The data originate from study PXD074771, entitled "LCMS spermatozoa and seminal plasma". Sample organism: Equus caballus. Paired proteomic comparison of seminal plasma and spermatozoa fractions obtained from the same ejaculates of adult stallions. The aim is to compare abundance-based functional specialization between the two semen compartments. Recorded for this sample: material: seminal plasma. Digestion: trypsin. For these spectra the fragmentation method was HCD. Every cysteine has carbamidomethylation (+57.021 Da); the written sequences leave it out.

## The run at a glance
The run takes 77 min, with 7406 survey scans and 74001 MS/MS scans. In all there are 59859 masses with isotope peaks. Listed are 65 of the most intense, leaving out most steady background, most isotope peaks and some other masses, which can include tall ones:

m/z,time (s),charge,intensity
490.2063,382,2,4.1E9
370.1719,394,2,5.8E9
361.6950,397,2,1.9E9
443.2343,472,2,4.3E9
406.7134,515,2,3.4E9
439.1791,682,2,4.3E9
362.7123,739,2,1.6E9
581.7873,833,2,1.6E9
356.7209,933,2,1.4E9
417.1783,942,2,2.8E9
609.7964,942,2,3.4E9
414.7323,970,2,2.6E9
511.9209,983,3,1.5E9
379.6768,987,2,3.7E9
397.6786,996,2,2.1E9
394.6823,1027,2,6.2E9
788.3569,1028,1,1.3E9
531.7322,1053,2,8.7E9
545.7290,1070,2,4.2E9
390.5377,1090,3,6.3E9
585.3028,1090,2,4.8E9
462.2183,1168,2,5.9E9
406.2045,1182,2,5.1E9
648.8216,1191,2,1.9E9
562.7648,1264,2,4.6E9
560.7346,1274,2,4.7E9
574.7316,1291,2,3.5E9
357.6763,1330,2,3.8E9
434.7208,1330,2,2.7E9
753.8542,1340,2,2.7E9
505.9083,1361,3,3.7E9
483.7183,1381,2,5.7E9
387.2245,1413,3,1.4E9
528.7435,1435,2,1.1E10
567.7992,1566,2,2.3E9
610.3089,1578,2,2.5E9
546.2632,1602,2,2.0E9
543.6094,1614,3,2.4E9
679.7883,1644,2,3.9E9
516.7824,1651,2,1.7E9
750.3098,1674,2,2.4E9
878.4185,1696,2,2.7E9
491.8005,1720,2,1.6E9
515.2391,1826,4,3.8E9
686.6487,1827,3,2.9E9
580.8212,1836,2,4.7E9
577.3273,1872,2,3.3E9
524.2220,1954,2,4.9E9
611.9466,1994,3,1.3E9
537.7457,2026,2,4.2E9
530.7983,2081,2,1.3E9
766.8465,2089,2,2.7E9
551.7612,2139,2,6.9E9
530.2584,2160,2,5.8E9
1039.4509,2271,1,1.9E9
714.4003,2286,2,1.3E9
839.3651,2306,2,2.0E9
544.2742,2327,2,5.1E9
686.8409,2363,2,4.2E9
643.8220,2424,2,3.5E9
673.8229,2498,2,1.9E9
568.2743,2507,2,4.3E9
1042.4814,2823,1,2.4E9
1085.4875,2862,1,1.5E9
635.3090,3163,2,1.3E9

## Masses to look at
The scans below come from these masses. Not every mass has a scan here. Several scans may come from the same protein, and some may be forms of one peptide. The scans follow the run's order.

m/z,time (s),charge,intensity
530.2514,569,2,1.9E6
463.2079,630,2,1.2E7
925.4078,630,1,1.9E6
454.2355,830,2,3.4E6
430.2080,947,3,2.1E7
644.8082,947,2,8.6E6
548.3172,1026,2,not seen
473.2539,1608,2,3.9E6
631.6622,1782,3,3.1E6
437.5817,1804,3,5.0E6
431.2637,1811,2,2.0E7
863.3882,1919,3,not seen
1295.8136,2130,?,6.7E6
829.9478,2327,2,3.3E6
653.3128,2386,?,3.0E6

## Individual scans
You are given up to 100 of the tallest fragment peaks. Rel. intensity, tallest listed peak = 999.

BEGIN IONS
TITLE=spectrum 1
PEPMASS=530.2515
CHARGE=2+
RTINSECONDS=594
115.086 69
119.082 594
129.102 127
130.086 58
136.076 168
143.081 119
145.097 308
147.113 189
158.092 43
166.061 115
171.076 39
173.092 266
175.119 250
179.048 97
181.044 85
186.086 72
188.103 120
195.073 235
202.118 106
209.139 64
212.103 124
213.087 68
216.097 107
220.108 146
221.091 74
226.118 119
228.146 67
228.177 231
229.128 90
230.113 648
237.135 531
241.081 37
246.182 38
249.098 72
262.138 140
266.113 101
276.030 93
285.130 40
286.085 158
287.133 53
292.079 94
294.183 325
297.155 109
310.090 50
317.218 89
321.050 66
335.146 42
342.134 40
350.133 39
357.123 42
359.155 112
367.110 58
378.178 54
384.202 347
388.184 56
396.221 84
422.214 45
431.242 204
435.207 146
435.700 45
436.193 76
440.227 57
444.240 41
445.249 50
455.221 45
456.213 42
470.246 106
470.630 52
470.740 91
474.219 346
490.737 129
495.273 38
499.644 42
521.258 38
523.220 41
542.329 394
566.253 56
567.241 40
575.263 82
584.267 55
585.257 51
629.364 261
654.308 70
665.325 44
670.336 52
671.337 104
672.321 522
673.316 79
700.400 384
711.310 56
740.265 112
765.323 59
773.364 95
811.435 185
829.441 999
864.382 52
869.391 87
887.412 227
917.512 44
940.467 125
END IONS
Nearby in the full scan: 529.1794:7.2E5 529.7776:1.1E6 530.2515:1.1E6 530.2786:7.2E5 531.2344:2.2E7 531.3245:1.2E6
Match: TANTPTPDDK
Probability: 0.99
Protein: Carboxypeptidase N catalytic chain (CPN1, F6WZA8)
Fragment annotation:
129.102 → y1-H2O
130.086 → y1-NH3
145.097 → a2
147.113 → y1
173.092 → b2
262.138 → y2
287.133 → b3
359.155 → y3-H2O
378.178 → y7-H2O^2
388.184 → b4
435.207 → y8-H2O^2
435.700 → y8-NH3^2
456.213 → y4-H2O
474.219 → y4
575.263 → y5
654.308 → y6-H2O
665.325 → b7-H2O
672.321 → y6
773.364 → y7
869.391 → y8-H2O
887.412 → y8
Likely interfering peptide: TQEASPQAVK (2+, m/z 529.78): b2 230.113, y2 246.182, y3 317.218, y5 542.329, y6 629.364, y7 700.400, y8 829.441

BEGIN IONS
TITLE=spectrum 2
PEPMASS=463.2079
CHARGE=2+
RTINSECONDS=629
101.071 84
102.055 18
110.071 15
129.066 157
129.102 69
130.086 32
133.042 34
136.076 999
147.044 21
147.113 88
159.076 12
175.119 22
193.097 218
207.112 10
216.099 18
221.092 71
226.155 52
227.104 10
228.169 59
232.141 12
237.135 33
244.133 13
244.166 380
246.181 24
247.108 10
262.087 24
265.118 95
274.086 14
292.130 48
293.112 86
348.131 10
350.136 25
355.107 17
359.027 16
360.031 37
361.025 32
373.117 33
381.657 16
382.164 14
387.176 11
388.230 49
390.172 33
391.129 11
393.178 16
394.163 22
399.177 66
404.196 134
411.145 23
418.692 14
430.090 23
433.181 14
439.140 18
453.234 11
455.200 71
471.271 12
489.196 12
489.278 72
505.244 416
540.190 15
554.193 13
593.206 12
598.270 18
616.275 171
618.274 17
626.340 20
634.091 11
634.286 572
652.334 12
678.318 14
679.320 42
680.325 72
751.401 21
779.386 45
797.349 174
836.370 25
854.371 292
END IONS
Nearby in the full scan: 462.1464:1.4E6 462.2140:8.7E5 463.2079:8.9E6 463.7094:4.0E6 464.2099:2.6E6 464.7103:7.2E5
Match: QYM[Oxidation]DQPK
Probability: 0.99
Protein: Zinc finger and BTB domain containing 41 (ZBTB41, F6YUF5)
Fragment annotation:
101.071 → a1
129.102 → y1-H2O
130.086 → y1-NH3
136.076 → imm(Y)
147.113 → y1
226.155 → y2-H2O
244.166 → y2
292.130 → b2
390.172 → y6-H2O^2
391.129 → int M[Oxidation]DQ
399.177 → y6^2
554.193 → b4
616.275 → y5-H2O
634.286 → y5
797.349 → y6

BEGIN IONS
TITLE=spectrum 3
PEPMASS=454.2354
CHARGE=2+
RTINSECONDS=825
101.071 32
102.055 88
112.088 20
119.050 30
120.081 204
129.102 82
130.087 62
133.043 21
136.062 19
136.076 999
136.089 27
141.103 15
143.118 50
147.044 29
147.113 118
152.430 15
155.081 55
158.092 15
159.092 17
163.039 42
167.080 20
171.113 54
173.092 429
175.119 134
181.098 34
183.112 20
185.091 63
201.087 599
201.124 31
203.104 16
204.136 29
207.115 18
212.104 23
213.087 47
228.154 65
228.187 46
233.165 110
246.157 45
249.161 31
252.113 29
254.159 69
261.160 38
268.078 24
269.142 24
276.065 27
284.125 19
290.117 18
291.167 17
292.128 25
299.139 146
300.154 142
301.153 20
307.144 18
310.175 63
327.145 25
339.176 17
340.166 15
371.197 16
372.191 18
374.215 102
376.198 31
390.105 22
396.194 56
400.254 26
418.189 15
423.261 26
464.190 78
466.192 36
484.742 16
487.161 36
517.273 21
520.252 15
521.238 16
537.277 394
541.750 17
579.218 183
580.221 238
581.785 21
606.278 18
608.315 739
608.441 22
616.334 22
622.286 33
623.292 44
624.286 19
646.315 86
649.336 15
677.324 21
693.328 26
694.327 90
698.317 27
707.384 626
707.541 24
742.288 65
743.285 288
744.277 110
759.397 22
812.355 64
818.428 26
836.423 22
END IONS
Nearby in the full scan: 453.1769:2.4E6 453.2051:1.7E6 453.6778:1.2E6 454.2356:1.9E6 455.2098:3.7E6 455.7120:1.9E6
Match: AEVAYQAR
Probability: 0.99
Protein: Beta-mannosidase (MANBA, A0A9L0TSA5)
Fragment annotation:
101.071 → imm(Q)
102.055 → imm(E)
112.088 → imm(R-NH3)
136.076 → imm(Y)
143.118 → int VA-CO
158.092 → y1-NH3
171.113 → int VA
173.092 → a2
175.119 → y1
201.087 → b2
246.157 → y2
269.142 → y4^2
292.128 → int YQ
300.154 → b3
371.197 → b4
374.215 → y3
520.252 → y4-NH3
537.277 → y4
608.315 → y5
707.384 → y6
818.428 → y7-H2O
836.423 → y7
Likely interfering peptide: DPATDQMK (2+, m/z 453.21): y1 147.113, b2 213.087, b3 284.125, y4 521.238, y5 622.286, y6 693.328

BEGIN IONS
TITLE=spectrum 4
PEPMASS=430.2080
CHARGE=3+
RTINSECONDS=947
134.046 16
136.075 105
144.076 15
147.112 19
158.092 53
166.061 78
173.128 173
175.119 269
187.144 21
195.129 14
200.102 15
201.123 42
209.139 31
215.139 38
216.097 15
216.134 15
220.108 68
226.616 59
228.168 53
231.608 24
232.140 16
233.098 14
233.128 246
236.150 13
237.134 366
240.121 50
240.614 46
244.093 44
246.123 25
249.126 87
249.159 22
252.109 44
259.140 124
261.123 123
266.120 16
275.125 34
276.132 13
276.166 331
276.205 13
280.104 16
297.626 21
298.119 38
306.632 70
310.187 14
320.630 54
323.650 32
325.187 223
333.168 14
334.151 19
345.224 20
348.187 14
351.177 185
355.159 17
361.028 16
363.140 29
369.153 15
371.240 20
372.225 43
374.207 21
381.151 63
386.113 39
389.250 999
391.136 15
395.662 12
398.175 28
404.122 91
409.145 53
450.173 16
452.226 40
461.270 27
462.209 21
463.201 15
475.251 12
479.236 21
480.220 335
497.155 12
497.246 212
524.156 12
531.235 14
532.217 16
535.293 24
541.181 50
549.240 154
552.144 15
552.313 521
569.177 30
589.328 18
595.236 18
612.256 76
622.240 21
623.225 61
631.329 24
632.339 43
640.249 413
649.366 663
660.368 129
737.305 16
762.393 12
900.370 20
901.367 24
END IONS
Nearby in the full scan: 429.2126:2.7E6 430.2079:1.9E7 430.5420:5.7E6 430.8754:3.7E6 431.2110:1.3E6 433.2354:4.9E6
Match: VHNECPYITR
Probability: 0.99
Protein: Carboxypeptidase N catalytic chain (CPN1, F6WZA8)
Fragment annotation:
136.075 → imm(Y)
158.092 → y1-NH3
175.119 → y1
187.144 → int IT-CO
195.129 → y3^2
209.139 → a2
215.139 → int IT
216.097 → int NE-CO
231.608 → b4-H2O^2
233.128 → int PY-CO
237.134 → b2
240.614 → b4^2
244.093 → int NE
252.109 → int HN
259.140 → y2-NH3
261.123 → int PY
276.166 → y2
320.630 → b5^2
325.187 → y5^2
333.168 → b3-H2O
334.151 → b3-NH3
351.177 → b3
363.140 → int HNE-H2O
369.153 → b6^2
371.240 → y3-H2O
372.225 → y3-NH3
374.207 → int PYI
381.151 → int HNE
386.113 → int NEC-H2O
389.250 → y3
404.122 → int NEC
452.226 → a4
462.209 → b4-H2O
475.251 → int PYIT
480.220 → b4
541.181 → int HNEC
549.240 → b9-NH3^2
552.313 → y4
612.256 → a5
622.240 → b5-H2O
623.225 → b5-NH3
632.339 → y5-NH3
640.249 → b5
649.366 → y5
737.305 → b6
900.370 → b7
Likely interfering peptide: SIAQLNSK (2+, m/z 430.75): y1 147.112, b2 201.123, y3 348.187, y4 461.270, y5 589.328, y6 660.368

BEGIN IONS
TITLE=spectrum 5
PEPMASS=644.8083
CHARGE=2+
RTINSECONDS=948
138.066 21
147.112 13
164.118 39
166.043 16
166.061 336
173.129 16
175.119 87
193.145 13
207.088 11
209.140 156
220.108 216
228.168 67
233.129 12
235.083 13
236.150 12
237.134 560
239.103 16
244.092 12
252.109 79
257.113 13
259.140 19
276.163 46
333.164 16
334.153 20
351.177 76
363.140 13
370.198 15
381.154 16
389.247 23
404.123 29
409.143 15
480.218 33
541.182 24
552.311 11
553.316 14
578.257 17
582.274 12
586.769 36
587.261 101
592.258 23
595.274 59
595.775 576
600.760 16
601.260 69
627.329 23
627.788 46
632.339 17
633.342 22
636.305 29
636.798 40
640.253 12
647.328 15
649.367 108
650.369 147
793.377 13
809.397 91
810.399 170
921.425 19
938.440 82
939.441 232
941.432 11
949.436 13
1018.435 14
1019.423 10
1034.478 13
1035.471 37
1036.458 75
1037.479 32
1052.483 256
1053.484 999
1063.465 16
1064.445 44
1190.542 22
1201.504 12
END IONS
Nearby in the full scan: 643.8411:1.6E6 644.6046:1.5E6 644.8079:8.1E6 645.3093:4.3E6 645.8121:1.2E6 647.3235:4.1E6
The same neutral mass as scan 4, at another charge and at about the same time. Shared peaks include scan 4's b3, b4, b5, y1, y2, y3, y4 and y5.
Match: VHNECPYITR
Probability: 0.99
Protein: Carboxypeptidase N catalytic chain (CPN1, F6WZA8)
Fragment annotation:
175.119 → y1
209.140 → a2
237.134 → b2
259.140 → y2-NH3
276.163 → y2
333.164 → b3-H2O
334.153 → b3-NH3
351.177 → b3
363.140 → int HNE-H2O
381.154 → int HNE
389.247 → y3
404.123 → int NEC
480.218 → b4
541.182 → int HNEC
552.311 → y4
595.274 → y9^2
632.339 → y5-NH3
640.253 → b5
649.367 → y5
809.397 → y6
938.440 → y7
1034.478 → y8-H2O
1052.483 → y8

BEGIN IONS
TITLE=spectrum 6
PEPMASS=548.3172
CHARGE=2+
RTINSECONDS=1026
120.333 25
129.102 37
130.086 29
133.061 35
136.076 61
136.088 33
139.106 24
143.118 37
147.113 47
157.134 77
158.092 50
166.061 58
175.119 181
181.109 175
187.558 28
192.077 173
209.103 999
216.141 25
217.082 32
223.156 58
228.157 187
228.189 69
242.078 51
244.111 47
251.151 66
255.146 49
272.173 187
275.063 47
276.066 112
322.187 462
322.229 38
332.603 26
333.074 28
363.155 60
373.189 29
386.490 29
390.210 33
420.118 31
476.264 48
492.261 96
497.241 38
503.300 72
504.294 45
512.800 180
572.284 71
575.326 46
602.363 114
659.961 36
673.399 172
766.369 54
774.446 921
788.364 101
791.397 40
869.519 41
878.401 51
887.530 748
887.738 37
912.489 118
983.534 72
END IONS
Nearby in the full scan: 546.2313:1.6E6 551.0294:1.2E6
Match: AHITAVISQR
Probability: 0.99
Protein: Beta-mannosidase (MANBA, A0A9L0TSA5)
Fragment annotation:
158.092 → y1-NH3
175.119 → y1
181.109 → a2
209.103 → b2
223.156 → int HI-CO
251.151 → int HI
322.187 → b3
390.210 → y3
476.264 → b5-H2O
512.800 → y9^2
575.326 → b6-H2O
602.363 → y5
673.399 → y6
774.446 → y7
869.519 → y8-H2O
887.530 → y8

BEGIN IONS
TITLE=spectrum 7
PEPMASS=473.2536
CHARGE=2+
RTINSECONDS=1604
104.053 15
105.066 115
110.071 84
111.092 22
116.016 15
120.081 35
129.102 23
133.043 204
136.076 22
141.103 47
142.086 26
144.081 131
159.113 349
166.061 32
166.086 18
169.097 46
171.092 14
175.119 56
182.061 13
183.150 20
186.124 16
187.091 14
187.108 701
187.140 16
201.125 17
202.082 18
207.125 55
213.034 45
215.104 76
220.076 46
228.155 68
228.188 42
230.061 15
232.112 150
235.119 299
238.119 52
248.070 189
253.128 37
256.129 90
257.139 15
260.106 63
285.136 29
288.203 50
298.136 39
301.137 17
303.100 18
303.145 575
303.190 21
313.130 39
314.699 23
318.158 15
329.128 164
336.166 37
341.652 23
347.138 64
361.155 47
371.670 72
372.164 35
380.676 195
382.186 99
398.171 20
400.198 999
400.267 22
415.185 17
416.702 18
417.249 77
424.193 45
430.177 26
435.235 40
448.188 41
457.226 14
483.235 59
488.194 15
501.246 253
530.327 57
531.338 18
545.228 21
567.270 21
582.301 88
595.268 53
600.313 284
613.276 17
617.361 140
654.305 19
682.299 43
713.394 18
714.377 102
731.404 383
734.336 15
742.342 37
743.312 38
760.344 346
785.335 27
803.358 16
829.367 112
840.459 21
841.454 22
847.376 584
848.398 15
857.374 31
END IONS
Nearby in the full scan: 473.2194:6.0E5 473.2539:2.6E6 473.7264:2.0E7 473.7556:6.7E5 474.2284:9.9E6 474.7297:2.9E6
Match: DVNSIELR
Probability: 0.99
Protein: Beta-mannosidase (MANBA, A0A9L0TSA5)
Fragment annotation:
175.119 → y1
187.108 → a2
215.104 → b2
288.203 → y2
398.171 → b4-H2O
417.249 → y3
530.327 → y4
617.361 → y5
713.394 → y6-H2O
714.377 → y6-NH3
731.404 → y6

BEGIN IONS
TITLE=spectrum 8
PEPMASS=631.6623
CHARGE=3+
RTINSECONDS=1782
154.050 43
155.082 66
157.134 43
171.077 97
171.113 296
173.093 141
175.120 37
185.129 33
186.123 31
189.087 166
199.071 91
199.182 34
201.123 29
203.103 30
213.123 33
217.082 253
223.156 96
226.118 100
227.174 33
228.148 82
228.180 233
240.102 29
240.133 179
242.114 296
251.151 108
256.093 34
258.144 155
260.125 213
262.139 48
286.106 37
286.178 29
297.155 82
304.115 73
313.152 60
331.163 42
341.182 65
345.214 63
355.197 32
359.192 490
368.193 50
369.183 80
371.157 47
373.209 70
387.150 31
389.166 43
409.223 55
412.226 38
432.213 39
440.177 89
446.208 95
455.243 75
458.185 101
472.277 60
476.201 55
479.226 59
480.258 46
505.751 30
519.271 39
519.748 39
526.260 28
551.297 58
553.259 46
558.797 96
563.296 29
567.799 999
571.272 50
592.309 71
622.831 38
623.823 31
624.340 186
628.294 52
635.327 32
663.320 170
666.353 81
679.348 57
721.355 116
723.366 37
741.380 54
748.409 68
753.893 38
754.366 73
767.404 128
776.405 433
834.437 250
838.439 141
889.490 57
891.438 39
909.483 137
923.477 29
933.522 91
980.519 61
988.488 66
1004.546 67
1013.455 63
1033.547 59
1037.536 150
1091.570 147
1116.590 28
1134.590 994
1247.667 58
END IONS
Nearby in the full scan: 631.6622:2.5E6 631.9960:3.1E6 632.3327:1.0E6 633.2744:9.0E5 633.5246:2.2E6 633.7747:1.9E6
Match: GLSESTALPGAAATGHIPDK
Probability: 0.99
Protein: Brain enriched myelin associated protein 1 (BCAS1, F6ZPS6)
Fragment annotation:
155.082 → int PG
157.134 → int AL-CO
171.077 → int ST-H2O
171.113 → b2
173.093 → int TA
185.129 → int AL
189.087 → int ST
199.071 → int SE-H2O
201.123 → int LS
217.082 → int SE
223.156 → int HI-CO
226.118 → int PGA
240.133 → b3-H2O
242.114 → int STA-H2O
251.151 → int HI
258.144 → b3
260.125 → int STA
262.139 → y2
286.106 → int SES-H2O
286.178 → int TAL
297.155 → int PGAA
304.115 → int SES
341.182 → y3-H2O
359.192 → y3
368.193 → int PGAAA
373.209 → int STAL
389.166 → int ESTA
455.243 → y9^2
472.277 → y4
519.271 → y11^2
558.797 → y12-H2O^2
567.799 → y12^2
592.309 → y5-NH3
624.340 → y13^2
628.294 → b7-H2O
666.353 → y6
741.380 → b8-H2O
753.893 → y16^2
767.404 → y7
838.439 → y8
909.483 → y9
980.519 → y10
1037.536 → y11
1134.590 → y12
1247.667 → y13

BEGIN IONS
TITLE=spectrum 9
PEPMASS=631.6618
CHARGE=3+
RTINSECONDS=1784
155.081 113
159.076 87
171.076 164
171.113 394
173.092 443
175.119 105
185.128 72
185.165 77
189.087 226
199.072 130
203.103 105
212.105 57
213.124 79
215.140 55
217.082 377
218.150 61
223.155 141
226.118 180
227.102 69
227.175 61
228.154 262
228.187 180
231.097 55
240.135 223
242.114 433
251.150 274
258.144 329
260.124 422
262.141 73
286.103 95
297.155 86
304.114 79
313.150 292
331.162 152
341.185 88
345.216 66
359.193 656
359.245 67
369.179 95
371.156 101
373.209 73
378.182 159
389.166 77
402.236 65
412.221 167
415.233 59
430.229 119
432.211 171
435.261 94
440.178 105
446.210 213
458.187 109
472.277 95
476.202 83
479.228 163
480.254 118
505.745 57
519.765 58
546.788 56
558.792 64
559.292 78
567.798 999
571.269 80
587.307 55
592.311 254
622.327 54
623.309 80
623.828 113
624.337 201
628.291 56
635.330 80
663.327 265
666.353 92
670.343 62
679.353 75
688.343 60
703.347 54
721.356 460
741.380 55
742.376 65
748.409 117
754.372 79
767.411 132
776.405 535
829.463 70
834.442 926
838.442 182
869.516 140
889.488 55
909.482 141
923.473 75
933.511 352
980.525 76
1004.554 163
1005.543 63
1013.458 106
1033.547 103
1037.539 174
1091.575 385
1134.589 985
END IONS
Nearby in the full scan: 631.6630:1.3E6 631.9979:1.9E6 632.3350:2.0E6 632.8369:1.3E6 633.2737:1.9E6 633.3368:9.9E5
Same precursor as scan 8 and at about the same time. The peaks in common include scan 8's y7, y8, y9, y10, y11, y12, y12^2 and y13^2.
Match: GLSESTALPGAAATGHIPDK
Probability: 0.99
Protein: Brain enriched myelin associated protein 1 (BCAS1, F6ZPS6)
Fragment annotation:
171.113 → b2
226.118 → int PGA
240.135 → b3-H2O
242.114 → int STA-H2O
258.144 → b3
260.124 → int STA
262.141 → y2
286.103 → int SES-H2O
297.155 → int PGAA
304.114 → int SES
341.185 → y3-H2O
359.193 → y3
369.179 → b4-H2O
373.209 → int STAL
389.166 → int ESTA
472.277 → y4
558.792 → y12-H2O^2
559.292 → y12-NH3^2
567.798 → y12^2
592.311 → y5-NH3
624.337 → y13^2
628.291 → b7-H2O
666.353 → y6
741.380 → b8-H2O
767.411 → y7
838.442 → y8
909.482 → y9
980.525 → y10
1037.539 → y11
1134.589 → y12

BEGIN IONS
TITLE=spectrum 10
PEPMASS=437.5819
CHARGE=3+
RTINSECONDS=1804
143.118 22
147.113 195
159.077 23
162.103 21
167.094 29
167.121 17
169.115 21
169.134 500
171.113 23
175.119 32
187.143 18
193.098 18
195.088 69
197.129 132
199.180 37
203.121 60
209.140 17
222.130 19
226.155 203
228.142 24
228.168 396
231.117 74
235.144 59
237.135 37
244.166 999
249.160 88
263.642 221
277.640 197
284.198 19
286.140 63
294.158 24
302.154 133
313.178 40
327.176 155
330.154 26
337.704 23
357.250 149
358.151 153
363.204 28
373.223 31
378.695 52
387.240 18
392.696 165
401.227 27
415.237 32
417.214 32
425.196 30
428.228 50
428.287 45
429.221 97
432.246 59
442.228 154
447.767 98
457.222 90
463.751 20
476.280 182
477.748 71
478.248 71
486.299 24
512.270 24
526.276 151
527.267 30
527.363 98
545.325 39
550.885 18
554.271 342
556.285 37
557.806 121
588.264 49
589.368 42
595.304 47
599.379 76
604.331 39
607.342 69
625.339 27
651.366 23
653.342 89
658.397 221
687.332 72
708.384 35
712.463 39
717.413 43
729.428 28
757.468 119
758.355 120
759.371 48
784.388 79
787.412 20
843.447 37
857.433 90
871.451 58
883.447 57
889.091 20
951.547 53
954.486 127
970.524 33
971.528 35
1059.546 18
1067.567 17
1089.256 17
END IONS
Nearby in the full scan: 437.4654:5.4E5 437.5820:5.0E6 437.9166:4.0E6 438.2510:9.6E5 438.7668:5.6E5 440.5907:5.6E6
Match: PVYGHVMVALPK
Probability: 0.99
Protein: Beta-mannosidase (MANBA, A0A9L0TSA5)
Fragment annotation:
143.118 → int VA-CO
147.113 → y1
167.094 → int GH-CO
169.134 → a2
171.113 → int VA
195.088 → int GH
197.129 → b2
203.121 → int VM-CO
209.140 → int HV-CO
226.155 → y2-H2O
231.117 → int VM
237.135 → int HV
244.166 → y2
277.640 → b5^2
284.198 → int VAL
294.158 → int GHV
302.154 → int MVA
327.176 → b6^2
357.250 → y3
358.151 → int YGH
392.696 → b7^2
415.237 → int MVAL
417.214 → b4
425.196 → int GHVM
428.287 → y4
442.228 → b8^2
447.767 → y8^2
457.222 → int VYGH
476.280 → y9^2
477.748 → b9^2
478.248 → b9^2+i
526.276 → a5
554.271 → b5
557.806 → y10^2
607.342 → y11^2
653.342 → b6
658.397 → y6
757.468 → y7
784.388 → b7
883.447 → b8
951.547 → y9
954.486 → b9
1067.567 → b10

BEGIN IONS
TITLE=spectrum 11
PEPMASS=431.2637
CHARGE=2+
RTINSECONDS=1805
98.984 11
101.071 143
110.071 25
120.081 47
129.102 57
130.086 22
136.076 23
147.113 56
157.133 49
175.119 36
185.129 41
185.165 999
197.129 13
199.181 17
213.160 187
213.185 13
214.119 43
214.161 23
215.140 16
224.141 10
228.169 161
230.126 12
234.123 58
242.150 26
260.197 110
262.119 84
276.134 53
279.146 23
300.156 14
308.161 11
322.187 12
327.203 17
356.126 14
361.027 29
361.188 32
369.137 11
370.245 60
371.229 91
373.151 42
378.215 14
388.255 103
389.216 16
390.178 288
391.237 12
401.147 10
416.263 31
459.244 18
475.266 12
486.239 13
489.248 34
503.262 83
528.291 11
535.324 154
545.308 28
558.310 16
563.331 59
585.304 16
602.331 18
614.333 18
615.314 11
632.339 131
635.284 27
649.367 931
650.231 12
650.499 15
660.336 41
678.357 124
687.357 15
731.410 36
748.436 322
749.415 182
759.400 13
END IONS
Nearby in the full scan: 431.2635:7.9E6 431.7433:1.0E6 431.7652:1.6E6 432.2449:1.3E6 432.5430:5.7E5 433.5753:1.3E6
Match: LVNFQLK
Probability: 0.99
Protein: Carboxypeptidase N catalytic chain (CPN1, F6WZA8)
Fragment annotation:
101.071 → imm(Q)
120.081 → imm(F)
129.102 → y1-H2O
130.086 → y1-NH3
147.113 → y1
185.165 → a2
213.160 → b2
214.119 → int VN
234.123 → int NF-CO
242.150 → int QL
260.197 → y2
262.119 → int NF
276.134 → int FQ
327.203 → b3
361.188 → int VNF
370.245 → y3-H2O
371.229 → y3-NH3
388.255 → y3
389.216 → int FQL
390.178 → int NFQ
489.248 → int VNFQ
503.262 → int NFQL
535.324 → y4
585.304 → b5-NH3
602.331 → b5
632.339 → y5-NH3
649.367 → y5
731.410 → y6-NH3
748.436 → y6

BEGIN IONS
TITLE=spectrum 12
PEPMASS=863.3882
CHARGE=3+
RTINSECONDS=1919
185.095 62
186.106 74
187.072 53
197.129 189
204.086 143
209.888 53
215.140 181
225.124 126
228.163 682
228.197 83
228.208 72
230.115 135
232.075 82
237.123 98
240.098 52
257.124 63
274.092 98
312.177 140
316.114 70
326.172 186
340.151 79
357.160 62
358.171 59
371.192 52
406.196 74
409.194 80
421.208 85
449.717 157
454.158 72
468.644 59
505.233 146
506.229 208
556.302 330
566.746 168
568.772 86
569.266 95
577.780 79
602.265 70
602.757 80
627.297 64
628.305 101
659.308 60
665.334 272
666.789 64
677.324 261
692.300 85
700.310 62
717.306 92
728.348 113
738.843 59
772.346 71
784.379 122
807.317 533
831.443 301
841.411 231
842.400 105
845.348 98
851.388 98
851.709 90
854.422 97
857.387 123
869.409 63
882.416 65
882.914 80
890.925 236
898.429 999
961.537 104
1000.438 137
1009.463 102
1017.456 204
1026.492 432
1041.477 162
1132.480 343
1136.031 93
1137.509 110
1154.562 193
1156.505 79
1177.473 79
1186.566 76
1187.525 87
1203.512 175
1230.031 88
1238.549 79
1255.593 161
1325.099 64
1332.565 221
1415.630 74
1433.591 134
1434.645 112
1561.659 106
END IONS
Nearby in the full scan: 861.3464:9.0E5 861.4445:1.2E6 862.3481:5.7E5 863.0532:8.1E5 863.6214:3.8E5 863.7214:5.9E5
Match: KFDDGEDPLDAETQQGGGGNPFHR with an M+1 precursor
Probability: 0.99
Protein: DnaJ homolog subfamily C member 3 (DNAJC3, A0A3Q2H8D2)
Fragment annotation:
187.072 → int GE
230.115 → int TQ
257.124 → int QQ
312.177 → y2
316.114 → int DAE
326.172 → int DPL
358.171 → int TQQ
421.208 → y8^2
449.717 → y9^2
505.233 → y10-NH3^2
506.229 → b4
556.302 → y4
566.746 → b10^2
569.266 → y11-NH3^2
577.780 → y11^2
602.265 → b11^2
627.297 → int PLDAET
628.305 → y12^2
666.789 → b12^2
692.300 → b6
717.306 → b13^2
728.348 → y14^2
772.346 → b14-H2O^2
784.379 → y7
807.317 → b7
841.411 → y8
842.400 → y16^2
857.387 → precursor-NH3^3
882.416 → y17-NH3^2
882.914 → y17-NH3^2+i
890.925 → y17^2
898.429 → y9
1000.438 → b9-NH3
1009.463 → y10-NH3
1017.456 → b9
1026.492 → y10
1041.477 → y20^2
1132.480 → b10
1137.509 → y11-NH3
1154.562 → y11
1156.505 → y22^2
1203.512 → b11
1230.031 → y23^2
1238.549 → y12-NH3
1255.593 → y12
1332.565 → b12
1433.591 → b13
1561.659 → b14

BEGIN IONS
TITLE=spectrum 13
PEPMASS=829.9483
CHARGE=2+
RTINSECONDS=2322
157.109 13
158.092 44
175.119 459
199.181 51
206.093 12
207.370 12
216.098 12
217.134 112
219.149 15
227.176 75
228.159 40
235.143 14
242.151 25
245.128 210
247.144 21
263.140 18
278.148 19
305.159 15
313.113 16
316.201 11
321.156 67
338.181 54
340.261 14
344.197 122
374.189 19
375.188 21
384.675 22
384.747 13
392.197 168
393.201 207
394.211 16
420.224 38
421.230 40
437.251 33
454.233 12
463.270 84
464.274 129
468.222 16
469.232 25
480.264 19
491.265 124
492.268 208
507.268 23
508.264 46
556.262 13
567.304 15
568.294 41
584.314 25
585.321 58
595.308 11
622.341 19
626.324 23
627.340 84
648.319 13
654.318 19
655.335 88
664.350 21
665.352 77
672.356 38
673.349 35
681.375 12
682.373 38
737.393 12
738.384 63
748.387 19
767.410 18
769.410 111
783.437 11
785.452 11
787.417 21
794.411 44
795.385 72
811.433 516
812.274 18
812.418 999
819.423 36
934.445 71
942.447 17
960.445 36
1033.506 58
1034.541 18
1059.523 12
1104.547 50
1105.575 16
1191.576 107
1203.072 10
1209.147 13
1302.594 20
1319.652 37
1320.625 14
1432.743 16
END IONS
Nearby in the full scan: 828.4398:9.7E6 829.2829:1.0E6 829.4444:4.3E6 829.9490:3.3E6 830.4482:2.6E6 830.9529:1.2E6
Match: LLLQSAVDANMNTLR
Probability: 0.99
Protein: Beta-mannosidase (MANBA, A0A9L0TSA5)
Fragment annotation:
157.109 → y1-H2O
158.092 → y1-NH3
175.119 → y1
199.181 → a2
227.176 → b2
340.261 → b3
748.387 → y6
819.423 → y7
934.445 → y8
1033.506 → y9
1104.547 → y10
1191.576 → y11
1302.594 → y12-NH3
1319.652 → y12
1432.743 → y13

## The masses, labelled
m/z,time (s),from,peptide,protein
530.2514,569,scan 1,TANTPTPDDK,CPN1
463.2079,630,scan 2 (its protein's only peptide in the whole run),QYM[Oxidation]DQPK,ZBTB41 (rests on one peptide)
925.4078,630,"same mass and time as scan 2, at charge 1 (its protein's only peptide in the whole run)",QYM[Oxidation]DQPK,ZBTB41 (rests on one peptide)
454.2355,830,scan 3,AEVAYQAR,MANBA
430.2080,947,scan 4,VHNECPYITR,CPN1
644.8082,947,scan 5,VHNECPYITR,CPN1
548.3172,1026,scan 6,AHITAVISQR,MANBA
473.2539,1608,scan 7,DVNSIELR,MANBA
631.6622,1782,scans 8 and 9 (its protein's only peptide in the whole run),GLSESTALPGAAATGHIPDK,BCAS1 (rests on one peptide)
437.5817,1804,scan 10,PVYGHVMVALPK,MANBA
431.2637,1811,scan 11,LVNFQLK,CPN1
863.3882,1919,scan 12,KFDDGEDPLDAETQQGGGGNPFHR with an M+1 precursor,DNAJC3
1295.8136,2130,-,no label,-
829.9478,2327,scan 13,LLLQSAVDANMNTLR,MANBA
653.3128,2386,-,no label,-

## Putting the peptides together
- Scans 1, 4, 5 and 11: 3 peptides of Carboxypeptidase N catalytic chain (CPN1, F6WZA8). These scans cover residues 38-47, 240-249 and 410-416 of its 462 residues.
- Scans 3, 6, 7, 10 and 13: 5 peptides of Beta-mannosidase (MANBA, A0A9L0TSA5). These scans cover residues 136-143, 250-261, 378-392, 438-445 and 806-815 of its 883 residues.